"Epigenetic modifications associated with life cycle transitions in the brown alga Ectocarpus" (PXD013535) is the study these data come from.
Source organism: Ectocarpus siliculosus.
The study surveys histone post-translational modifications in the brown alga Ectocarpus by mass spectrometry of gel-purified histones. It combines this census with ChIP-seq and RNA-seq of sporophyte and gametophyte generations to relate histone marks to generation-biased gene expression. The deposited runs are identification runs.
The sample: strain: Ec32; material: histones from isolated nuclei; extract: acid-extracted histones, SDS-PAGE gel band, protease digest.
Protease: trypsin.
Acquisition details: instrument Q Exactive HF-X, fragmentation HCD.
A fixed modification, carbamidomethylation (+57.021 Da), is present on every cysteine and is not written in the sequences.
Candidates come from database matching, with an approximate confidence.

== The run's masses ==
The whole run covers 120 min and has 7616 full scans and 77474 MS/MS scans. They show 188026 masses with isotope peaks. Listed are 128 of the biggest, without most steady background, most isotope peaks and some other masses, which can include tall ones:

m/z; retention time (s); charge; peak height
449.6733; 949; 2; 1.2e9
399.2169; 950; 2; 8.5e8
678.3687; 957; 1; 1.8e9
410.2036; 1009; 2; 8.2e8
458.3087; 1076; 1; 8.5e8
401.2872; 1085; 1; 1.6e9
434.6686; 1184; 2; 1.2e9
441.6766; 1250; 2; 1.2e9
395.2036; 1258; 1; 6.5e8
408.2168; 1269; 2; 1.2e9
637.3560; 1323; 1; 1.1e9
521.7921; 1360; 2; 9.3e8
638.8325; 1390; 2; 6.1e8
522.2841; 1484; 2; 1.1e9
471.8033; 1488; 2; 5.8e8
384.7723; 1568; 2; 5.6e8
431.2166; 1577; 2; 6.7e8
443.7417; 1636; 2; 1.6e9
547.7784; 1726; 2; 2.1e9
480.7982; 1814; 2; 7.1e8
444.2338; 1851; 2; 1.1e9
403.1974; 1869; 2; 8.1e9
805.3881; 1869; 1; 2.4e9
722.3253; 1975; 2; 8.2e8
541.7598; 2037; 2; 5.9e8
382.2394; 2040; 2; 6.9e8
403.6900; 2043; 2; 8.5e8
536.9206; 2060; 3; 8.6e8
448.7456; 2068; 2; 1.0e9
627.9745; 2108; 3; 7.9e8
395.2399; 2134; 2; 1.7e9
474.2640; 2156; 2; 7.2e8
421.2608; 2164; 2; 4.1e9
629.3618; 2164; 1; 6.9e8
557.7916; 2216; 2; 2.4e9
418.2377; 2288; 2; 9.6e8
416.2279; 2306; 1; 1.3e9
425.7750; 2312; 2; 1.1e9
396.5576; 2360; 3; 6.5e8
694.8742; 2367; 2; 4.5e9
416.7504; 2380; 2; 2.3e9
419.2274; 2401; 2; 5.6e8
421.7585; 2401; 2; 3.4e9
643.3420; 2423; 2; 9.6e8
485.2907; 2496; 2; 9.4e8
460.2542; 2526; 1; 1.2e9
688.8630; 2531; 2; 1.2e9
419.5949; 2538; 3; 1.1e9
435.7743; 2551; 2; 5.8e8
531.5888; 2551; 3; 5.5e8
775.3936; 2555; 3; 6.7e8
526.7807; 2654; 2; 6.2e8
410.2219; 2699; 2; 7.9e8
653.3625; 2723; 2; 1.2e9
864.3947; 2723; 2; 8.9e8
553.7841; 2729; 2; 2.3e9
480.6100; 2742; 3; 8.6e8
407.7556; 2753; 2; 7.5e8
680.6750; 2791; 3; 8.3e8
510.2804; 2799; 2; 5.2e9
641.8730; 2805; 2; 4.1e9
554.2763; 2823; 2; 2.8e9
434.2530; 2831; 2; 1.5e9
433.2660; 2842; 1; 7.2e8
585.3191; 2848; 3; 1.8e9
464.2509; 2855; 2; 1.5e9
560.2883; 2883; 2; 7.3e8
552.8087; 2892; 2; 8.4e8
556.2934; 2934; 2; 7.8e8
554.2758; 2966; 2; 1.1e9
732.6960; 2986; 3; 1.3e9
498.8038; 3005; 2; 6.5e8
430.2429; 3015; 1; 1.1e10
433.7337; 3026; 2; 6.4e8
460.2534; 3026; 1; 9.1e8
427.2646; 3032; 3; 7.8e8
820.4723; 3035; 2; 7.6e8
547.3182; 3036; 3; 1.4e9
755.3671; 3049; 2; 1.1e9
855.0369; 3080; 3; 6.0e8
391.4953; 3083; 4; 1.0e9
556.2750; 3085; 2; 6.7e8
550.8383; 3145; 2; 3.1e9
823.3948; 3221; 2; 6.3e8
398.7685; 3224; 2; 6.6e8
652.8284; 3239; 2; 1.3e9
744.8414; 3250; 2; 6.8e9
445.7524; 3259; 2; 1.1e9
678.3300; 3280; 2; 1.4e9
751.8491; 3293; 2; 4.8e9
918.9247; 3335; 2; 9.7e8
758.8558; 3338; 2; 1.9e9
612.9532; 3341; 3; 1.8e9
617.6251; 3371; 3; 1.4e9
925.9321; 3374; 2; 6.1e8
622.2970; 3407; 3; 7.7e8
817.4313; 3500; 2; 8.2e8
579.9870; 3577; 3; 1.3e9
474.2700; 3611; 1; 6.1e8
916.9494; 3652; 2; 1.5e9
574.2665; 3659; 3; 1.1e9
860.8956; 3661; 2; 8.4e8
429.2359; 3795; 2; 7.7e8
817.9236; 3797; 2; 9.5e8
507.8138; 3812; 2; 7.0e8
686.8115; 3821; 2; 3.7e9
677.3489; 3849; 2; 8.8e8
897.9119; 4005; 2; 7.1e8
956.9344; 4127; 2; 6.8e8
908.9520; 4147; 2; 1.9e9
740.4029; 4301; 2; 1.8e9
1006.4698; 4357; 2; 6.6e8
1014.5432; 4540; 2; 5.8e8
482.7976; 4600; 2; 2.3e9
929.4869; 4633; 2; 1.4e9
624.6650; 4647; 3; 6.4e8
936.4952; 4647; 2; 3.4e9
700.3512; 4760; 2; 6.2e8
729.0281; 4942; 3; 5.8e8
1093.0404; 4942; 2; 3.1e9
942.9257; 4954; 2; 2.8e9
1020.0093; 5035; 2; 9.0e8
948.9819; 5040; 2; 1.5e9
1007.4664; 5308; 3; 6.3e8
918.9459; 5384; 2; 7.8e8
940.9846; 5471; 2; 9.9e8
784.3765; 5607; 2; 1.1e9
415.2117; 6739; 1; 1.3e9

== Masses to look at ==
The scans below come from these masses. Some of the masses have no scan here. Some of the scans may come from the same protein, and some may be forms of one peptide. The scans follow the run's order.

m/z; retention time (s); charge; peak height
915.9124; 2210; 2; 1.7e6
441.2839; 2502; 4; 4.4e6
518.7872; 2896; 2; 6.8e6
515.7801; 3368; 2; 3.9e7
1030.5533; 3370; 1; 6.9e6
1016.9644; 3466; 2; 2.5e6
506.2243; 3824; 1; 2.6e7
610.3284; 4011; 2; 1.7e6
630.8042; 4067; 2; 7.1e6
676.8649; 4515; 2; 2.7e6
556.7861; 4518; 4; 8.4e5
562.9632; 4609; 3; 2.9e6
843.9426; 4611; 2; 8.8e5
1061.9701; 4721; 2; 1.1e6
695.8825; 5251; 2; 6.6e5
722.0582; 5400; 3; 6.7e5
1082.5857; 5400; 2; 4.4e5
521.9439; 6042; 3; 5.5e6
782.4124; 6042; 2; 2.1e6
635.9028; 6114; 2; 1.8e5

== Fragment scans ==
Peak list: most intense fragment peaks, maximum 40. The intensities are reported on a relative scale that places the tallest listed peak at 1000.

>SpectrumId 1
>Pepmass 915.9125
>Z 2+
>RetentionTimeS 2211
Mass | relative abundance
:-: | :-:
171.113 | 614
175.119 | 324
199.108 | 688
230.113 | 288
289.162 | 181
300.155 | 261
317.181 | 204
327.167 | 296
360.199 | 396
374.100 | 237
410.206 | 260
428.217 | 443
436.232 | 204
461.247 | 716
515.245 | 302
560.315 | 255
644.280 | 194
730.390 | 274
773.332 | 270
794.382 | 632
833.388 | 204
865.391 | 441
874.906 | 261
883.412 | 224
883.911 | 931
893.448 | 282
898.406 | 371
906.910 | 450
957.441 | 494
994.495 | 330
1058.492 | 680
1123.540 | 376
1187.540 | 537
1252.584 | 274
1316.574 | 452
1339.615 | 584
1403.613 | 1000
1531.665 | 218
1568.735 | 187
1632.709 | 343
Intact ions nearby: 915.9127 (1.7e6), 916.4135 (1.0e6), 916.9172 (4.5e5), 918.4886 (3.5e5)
Candidates:
1. TPTQSEETYSM[Oxidation]VTANR (99%)
Fragment ions: a(2) 171.113, y(1) 175.119, b(2) 199.108, int(TQ) 230.113, y(2) 289.162, b(3) 300.155, int(PTQ) 327.167, y(3) 360.199, b(4)-18 410.206, b(4) 428.217, y(4) 461.247, b(5) 515.245, y(5) 560.315, b(7) 773.332, y(7) 794.382, y(15)-64^2+ 833.388, y(15)^2+ 865.391, precursor-64^2+ 883.911, y(8)-64 893.448, precursor-18^2+ 906.910, y(8) 957.441, y(9)-64 994.495, y(9) 1058.492, y(10)-64 1123.540, y(10) 1187.540, y(11)-64 1252.584, y(11) 1316.574, y(12)-64 1339.615, y(12) 1403.613, y(13) 1531.665, y(14) 1632.709

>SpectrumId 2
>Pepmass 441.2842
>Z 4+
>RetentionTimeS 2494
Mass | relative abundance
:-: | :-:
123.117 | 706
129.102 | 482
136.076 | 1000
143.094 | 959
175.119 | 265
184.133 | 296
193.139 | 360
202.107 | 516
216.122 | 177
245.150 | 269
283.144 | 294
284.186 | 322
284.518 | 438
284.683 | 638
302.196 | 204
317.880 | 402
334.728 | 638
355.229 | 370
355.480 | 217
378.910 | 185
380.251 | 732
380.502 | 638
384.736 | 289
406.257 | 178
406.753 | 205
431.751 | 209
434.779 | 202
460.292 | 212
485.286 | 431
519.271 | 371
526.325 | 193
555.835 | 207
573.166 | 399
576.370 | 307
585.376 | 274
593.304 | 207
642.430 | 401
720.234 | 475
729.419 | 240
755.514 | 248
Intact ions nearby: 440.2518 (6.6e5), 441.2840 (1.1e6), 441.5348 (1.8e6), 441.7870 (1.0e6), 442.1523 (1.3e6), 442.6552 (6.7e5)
Candidates: none found

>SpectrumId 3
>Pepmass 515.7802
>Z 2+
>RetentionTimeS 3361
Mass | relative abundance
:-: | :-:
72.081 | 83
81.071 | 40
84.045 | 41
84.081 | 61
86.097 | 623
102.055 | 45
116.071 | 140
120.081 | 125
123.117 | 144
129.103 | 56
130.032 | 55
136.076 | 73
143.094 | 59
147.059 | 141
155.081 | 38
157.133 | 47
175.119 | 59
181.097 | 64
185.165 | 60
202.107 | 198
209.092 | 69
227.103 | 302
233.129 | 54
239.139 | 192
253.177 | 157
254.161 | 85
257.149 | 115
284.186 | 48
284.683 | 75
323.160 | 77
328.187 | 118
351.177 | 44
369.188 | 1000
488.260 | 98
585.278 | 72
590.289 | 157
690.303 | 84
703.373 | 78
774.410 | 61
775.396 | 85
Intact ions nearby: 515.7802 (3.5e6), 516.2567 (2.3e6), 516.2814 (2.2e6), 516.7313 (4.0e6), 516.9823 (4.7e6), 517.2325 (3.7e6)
Candidates:
1. [Acetyl]-TIAIGQTER (99%)
Fragment ions: imm(E-18) 84.045, imm(L/I) 86.097, imm(E) 102.055, a(1) 116.071, y(1) 175.119, b(2)-18 239.139, b(2) 257.149, b(3) 328.187, y(5) 590.289, y(6) 703.373, y(7) 774.410

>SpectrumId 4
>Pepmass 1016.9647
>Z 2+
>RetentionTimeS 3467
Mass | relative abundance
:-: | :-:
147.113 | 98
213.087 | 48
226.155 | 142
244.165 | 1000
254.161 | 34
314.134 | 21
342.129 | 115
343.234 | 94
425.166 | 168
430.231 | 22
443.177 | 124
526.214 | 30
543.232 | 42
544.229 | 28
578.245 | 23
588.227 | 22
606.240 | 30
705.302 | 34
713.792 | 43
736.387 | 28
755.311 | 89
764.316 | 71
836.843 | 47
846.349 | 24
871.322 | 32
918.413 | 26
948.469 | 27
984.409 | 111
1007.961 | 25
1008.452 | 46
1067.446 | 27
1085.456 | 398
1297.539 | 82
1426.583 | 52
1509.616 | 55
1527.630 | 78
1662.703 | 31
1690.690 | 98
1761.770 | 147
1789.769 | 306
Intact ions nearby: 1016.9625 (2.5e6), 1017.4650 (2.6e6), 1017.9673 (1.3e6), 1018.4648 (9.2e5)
Candidates:
1. AFTPTQSEETYSMVTANR (60%)
2. something else (40%)
Fragment ions: precursor-18^2+ 1007.961, precursor-17^2+ 1008.452

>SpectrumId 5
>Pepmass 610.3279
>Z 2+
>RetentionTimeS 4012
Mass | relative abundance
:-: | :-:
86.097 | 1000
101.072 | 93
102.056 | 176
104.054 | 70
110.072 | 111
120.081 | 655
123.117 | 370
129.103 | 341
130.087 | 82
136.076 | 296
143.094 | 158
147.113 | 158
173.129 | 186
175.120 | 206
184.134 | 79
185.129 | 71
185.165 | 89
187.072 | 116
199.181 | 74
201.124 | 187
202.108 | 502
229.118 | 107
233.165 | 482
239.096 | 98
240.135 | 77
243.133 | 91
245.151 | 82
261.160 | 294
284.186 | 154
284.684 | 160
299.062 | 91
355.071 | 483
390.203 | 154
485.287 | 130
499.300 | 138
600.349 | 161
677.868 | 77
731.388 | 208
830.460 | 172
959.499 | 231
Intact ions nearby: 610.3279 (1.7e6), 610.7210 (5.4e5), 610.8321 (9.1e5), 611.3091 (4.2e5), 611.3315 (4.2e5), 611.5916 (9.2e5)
Candidates:
1. FLEVMTGPGLR (99%)
Fragment ions: imm(L/I) 86.097, imm(E) 102.056, imm(M) 104.054, imm(F) 120.081, y(1) 175.120, int(EV-28) 201.124, int(EV) 229.118, a(2) 233.165, int(LE) 243.133, b(2) 261.160, b(3) 390.203, y(5) 499.300, y(6) 600.349, y(7) 731.388, y(8) 830.460, y(9) 959.499

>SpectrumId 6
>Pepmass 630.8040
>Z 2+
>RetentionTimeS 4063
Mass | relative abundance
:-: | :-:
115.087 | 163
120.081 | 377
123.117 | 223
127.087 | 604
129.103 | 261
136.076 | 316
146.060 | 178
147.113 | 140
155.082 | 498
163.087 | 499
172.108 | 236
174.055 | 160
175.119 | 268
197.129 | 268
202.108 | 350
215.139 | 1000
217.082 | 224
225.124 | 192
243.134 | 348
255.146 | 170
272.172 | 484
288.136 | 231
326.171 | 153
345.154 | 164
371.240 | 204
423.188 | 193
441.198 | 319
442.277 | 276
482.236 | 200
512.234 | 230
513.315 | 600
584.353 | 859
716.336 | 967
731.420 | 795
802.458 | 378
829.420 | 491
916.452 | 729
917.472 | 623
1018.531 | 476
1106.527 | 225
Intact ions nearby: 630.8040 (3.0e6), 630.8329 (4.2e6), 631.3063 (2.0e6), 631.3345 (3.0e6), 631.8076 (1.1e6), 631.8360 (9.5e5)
Candidates: no reliable match

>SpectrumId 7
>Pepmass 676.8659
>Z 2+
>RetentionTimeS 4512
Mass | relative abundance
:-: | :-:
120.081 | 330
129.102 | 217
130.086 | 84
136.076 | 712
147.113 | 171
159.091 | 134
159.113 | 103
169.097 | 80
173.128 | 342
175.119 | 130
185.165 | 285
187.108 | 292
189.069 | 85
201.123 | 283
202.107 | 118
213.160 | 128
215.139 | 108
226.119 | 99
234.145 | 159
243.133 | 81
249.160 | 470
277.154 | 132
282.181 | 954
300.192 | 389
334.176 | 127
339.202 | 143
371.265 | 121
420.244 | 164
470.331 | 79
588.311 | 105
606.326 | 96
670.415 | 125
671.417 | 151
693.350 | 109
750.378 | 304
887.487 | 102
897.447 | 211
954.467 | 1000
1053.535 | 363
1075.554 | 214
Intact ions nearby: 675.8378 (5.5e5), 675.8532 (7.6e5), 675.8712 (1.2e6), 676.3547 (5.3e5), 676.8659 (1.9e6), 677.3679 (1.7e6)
Candidates: not identified

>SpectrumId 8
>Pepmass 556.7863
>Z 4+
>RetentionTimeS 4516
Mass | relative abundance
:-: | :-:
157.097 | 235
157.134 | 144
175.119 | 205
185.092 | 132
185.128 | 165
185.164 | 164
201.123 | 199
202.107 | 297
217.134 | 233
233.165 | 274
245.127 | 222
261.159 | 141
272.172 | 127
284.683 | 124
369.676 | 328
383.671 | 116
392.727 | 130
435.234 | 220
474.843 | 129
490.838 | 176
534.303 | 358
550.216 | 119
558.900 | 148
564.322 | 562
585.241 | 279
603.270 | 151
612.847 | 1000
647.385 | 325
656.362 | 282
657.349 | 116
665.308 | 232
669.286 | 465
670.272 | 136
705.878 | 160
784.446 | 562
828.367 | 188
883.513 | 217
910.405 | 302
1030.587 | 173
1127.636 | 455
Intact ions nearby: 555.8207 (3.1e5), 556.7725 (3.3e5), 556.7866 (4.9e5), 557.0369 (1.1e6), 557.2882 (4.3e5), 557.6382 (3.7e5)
Candidates:
1. FKDDYPFSPPFVHIVYPR (99%)
Fragment ions: int(SP-28) 157.097, y(1) 175.119, int(SP) 185.092, int(PF-28) 217.134, int(PF) 245.127, y(2) 272.172, b(6)^2+ 383.671, y(6)^2+ 392.727, y(3) 435.234, y(4) 534.303, y(9)^2+ 564.322, y(10)^2+ 612.847, y(5) 647.385, y(11)^2+ 656.362, b(5) 669.286, y(6) 784.446, y(7) 883.513, y(8) 1030.587, y(9) 1127.636

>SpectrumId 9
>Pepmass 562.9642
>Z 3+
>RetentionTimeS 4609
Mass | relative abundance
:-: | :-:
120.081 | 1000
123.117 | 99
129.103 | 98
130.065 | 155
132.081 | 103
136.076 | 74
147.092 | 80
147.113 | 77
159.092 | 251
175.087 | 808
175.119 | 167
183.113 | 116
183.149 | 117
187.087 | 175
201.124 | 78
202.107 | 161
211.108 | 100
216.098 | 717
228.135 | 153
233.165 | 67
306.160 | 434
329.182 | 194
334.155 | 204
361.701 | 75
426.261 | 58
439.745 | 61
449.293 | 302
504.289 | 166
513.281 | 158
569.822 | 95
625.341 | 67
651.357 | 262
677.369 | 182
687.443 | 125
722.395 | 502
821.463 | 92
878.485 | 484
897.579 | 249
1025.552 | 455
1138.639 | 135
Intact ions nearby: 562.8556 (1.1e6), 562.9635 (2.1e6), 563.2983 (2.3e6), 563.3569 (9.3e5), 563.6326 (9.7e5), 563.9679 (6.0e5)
Candidates:
1. FWSQIFGVAFSNKR (99%)
Fragment ions: imm(F) 120.081, imm(W) 159.092, y(1) 175.119, int(SQ) 216.098, int(GVA) 228.135, a(2) 306.160, int(SQI) 329.182, b(2) 334.155, y(6)^2+ 361.701, y(8)^2+ 439.745, y(4) 504.289, y(9)^2+ 513.281, y(10)^2+ 569.822, y(11)-17^2+ 625.341, y(5) 651.357, y(12)^2+ 677.369, y(6) 722.395, y(7) 821.463, y(8) 878.485, y(9) 1025.552, y(10) 1138.639

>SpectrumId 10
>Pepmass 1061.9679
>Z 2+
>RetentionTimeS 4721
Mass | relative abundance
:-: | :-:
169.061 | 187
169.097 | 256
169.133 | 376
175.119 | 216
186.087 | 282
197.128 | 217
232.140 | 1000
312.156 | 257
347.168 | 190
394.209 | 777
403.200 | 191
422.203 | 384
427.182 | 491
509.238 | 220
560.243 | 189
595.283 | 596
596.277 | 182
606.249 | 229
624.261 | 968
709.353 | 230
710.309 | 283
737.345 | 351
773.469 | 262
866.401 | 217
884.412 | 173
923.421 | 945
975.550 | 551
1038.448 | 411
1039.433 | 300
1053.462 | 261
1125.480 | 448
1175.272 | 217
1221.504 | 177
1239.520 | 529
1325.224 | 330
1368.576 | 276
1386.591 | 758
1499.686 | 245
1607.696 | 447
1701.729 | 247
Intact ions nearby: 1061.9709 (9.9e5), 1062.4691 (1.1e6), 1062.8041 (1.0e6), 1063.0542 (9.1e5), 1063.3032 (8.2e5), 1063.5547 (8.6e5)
Candidates: no reliable match

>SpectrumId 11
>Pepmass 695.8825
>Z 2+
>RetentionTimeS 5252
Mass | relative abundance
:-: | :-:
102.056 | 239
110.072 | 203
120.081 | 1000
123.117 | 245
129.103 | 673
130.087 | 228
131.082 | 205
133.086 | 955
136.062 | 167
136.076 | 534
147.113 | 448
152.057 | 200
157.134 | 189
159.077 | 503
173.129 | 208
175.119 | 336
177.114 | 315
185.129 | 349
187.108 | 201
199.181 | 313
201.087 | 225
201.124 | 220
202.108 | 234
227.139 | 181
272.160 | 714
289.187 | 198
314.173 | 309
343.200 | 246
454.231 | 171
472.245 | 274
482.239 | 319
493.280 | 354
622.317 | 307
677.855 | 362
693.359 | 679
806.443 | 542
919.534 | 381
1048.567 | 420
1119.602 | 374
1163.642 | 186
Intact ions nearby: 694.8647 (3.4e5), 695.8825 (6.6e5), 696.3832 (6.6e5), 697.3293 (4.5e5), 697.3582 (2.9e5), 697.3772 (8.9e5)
Candidates:
1. SALAELLAEGFAAK (99%)
Fragment ions: imm(E) 102.056, imm(F) 120.081, y(1)-18 129.103, y(1)-17 130.087, a(2) 131.082, y(1) 147.113, int(AL-28) 157.134, b(2) 159.077, int(AL) 185.129, int(AE) 201.087, y(2)-17 201.124, b(3) 272.160, y(3) 289.187, int(LAE) 314.173, b(4) 343.200, b(5)-18 454.231, b(5) 472.245, y(5) 493.280, y(6) 622.317, y(7) 693.359, y(8) 806.443, y(9) 919.534, y(10) 1048.567, y(11) 1119.602

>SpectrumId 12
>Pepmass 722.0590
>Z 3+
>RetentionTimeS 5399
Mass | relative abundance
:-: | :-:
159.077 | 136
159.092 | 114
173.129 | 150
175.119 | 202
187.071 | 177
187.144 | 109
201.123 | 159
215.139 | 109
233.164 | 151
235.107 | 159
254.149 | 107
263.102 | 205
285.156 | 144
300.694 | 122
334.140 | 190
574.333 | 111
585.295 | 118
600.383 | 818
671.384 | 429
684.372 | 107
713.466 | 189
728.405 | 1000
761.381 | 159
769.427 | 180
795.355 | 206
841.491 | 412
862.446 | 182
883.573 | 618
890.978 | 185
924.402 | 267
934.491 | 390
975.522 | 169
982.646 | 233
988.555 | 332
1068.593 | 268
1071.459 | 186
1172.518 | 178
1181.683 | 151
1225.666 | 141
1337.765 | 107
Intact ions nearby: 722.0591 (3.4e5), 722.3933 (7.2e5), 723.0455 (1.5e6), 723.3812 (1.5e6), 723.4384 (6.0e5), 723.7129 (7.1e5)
Candidates:
1. LGNLGFVAGM[Oxidation]SLFIGPSNVVR (90%)
Fragment ions: y(1) 175.119, b(3) 285.156, y(5) 574.333, y(6) 671.384, b(7)-17 684.372, y(7) 728.405, y(8) 841.491, y(9) 988.555
Another precursor seems to contribute: KIIDILNEELVGLLPVKTR (3+), giving y(5) 600.383, y(6) 713.466, y(8) 883.573, y(9) 982.646, b(9) 1068.593, b(10) 1181.683, b(12) 1337.765

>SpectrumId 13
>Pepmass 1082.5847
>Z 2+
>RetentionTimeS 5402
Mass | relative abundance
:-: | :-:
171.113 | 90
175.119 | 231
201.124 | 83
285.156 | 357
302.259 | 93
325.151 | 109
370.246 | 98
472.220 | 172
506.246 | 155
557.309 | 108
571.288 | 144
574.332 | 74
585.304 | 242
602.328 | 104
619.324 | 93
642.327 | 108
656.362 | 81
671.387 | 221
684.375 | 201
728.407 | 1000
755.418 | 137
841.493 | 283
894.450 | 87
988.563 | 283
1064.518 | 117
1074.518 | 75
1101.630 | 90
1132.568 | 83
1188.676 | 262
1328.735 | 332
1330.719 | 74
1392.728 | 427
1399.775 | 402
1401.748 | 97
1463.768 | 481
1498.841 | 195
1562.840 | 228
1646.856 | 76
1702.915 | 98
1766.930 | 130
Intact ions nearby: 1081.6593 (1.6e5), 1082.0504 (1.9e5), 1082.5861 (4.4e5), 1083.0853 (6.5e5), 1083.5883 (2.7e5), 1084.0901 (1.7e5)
The same neutral mass as scan 12, at another charge and at about the same time. The peaks in common include that scan's b(3), y(1), y(5), y(6), y(7), y(8) and y(9).
Candidates:
1. LGNLGFVAGM[Oxidation]SLFIGPSNVVR (99%)
Fragment ions: b(2) 171.113, y(1) 175.119, int(SL) 201.124, b(3) 285.156, y(5)-17 557.309, y(5) 574.332, b(6)-17 585.304, b(6) 602.328, y(6) 671.387, b(7)-17 684.375, y(7) 728.407, y(8) 841.493, y(9) 988.563, y(11) 1188.676, y(13)-64 1328.735, y(13) 1392.728, y(14)-64 1399.775, y(14) 1463.768, y(15)-64 1498.841, y(15) 1562.840, y(17) 1766.930

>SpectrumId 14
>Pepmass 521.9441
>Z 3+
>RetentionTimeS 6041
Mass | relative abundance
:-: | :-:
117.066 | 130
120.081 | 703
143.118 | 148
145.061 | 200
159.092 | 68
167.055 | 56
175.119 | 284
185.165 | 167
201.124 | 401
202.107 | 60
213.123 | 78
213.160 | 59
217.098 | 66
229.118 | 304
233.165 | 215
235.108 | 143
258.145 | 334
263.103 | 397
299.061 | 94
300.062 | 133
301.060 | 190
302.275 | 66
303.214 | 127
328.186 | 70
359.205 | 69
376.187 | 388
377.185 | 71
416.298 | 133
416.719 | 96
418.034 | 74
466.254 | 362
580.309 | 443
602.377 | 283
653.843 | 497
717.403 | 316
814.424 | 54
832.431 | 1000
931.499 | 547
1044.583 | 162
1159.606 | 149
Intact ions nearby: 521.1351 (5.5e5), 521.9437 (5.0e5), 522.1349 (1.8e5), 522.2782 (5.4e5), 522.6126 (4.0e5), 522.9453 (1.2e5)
Candidates:
1. SGLFDLVDDWLKR (99%)
Fragment ions: a(2) 117.066, imm(F) 120.081, b(2) 145.061, imm(W) 159.092, y(1) 175.119, int(LV-28) 185.165, int(DL-28) 201.124, int(LV) 213.160, int(DL) 229.118, int(FD-28) 235.108, b(3) 258.145, int(FD) 263.103, y(2) 303.214, int(DLV) 328.186, y(5)^2+ 359.205, int(LFD) 376.187, y(3) 416.298, y(6)^2+ 416.719, y(7)^2+ 466.254, y(9)^2+ 580.309, y(4) 602.377, y(10)^2+ 653.843, y(5) 717.403, y(6)-18 814.424, y(6) 832.431, y(7) 931.499, y(8) 1044.583, y(9) 1159.606

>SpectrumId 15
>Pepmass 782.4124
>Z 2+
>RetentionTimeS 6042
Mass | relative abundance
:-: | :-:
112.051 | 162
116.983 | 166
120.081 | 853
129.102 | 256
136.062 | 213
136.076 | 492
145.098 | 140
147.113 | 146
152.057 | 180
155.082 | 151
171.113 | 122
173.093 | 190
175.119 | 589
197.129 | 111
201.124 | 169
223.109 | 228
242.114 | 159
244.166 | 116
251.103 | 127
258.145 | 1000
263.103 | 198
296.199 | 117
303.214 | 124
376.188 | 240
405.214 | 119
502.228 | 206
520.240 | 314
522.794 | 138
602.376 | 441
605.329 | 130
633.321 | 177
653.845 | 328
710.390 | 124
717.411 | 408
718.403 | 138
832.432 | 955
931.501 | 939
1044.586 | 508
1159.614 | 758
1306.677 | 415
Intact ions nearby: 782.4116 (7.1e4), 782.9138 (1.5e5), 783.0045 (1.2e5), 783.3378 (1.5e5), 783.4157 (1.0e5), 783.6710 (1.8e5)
The same neutral mass as scan 14, in a different charge state and at about the same time. The peaks in common include scan 14's y(2), y(4), y(5), y(6), y(7), y(8), y(9) and y(10)^2+.
Candidates:
1. SGLFDLVDDWLKR (99%)
Fragment ions: imm(F) 120.081, int(GL) 171.113, y(1) 175.119, b(3) 258.145, int(FD) 263.103, y(2) 303.214, int(LFD) 376.188, b(4) 405.214, b(5)-18 502.228, b(5) 520.240, y(8)^2+ 522.794, y(4) 602.376, a(6) 605.329, b(6) 633.321, y(10)^2+ 653.845, y(11)^2+ 710.390, y(5) 717.411, y(6) 832.432, y(7) 931.501, y(8) 1044.586, y(9) 1159.614, y(10) 1306.677

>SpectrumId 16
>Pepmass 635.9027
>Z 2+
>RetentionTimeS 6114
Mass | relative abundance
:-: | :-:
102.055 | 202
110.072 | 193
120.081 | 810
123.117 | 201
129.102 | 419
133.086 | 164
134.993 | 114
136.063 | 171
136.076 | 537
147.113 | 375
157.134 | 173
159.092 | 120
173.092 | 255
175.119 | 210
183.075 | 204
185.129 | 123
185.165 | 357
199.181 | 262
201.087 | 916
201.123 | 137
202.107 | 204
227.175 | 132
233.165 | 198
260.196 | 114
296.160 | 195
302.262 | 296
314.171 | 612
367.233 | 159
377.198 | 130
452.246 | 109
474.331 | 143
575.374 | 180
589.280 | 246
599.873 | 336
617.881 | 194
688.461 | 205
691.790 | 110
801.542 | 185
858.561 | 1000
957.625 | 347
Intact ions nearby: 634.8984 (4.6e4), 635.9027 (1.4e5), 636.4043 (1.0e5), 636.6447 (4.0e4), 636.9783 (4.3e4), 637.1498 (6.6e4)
Candidates:
1. EALVGLLTTLLK (99%)
Fragment ions: a(1) 102.055, y(1)-18 129.102, y(1) 147.113, int(AL-28) 157.134, a(2) 173.092, b(2)-18 183.075, int(AL) 185.129, int(LL-28) 199.181, b(2) 201.087, int(LL) 227.175, y(2) 260.196, b(3)-18 296.160, b(3) 314.171, b(5)-18 452.246, y(4) 474.331, y(5) 575.374, y(6) 688.461, y(7) 801.542, y(8) 858.561, y(9) 957.625

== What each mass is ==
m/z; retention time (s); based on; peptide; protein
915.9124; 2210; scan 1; TPTQSEETYSM[Oxidation]VTANR; psbD
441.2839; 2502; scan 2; not assigned; -
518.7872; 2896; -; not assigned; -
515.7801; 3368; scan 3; [Acetyl]-TIAIGQTER; psbD
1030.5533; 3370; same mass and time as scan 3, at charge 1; [Acetyl]-TIAIGQTER; psbD
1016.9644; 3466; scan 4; AFTPTQSEETYSMVTANR (uncertain); psbD, if the peptide is right
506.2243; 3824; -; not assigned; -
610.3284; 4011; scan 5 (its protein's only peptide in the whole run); FLEVMTGPGLR; Uncharacterized protein (D8LGR7) (rests on one peptide)
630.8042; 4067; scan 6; not assigned; -
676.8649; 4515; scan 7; not assigned; -
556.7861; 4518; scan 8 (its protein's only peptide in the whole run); FKDDYPFSPPFVHIVYPR; UBC core domain-containing protein (D8LEA1) (rests on one peptide)
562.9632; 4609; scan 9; FWSQIFGVAFSNKR; psbD
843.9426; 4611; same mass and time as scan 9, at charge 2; FWSQIFGVAFSNKR; psbD
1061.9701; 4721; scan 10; not assigned; -
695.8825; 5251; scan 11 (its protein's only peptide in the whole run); SALAELLAEGFAAK; HTH TFE/IIEalpha-type domain-containing protein (D8LCF1) (rests on one peptide)
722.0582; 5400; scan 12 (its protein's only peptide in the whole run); LGNLGFVAGM[Oxidation]SLFIGPSNVVR; Vesicle transport protein (D7FQZ5) (rests on one peptide)
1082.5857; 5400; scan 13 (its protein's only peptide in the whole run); LGNLGFVAGM[Oxidation]SLFIGPSNVVR; Vesicle transport protein (D7FQZ5) (rests on one peptide)
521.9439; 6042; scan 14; SGLFDLVDDWLKR; psbD
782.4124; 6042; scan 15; SGLFDLVDDWLKR; psbD
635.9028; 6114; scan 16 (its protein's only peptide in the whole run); EALVGLLTTLLK; RING-type E3 ubiquitin transferase (D7FHG5) (rests on one peptide)

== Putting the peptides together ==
- Scans 1, 3, 9, 14 and 15: 4 peptides of Photosystem II D2 protein (psbD, D1J6Z4). These scans cover residues 2-23 and 235-264 of its 351 residues. Scan 4 may belong here too.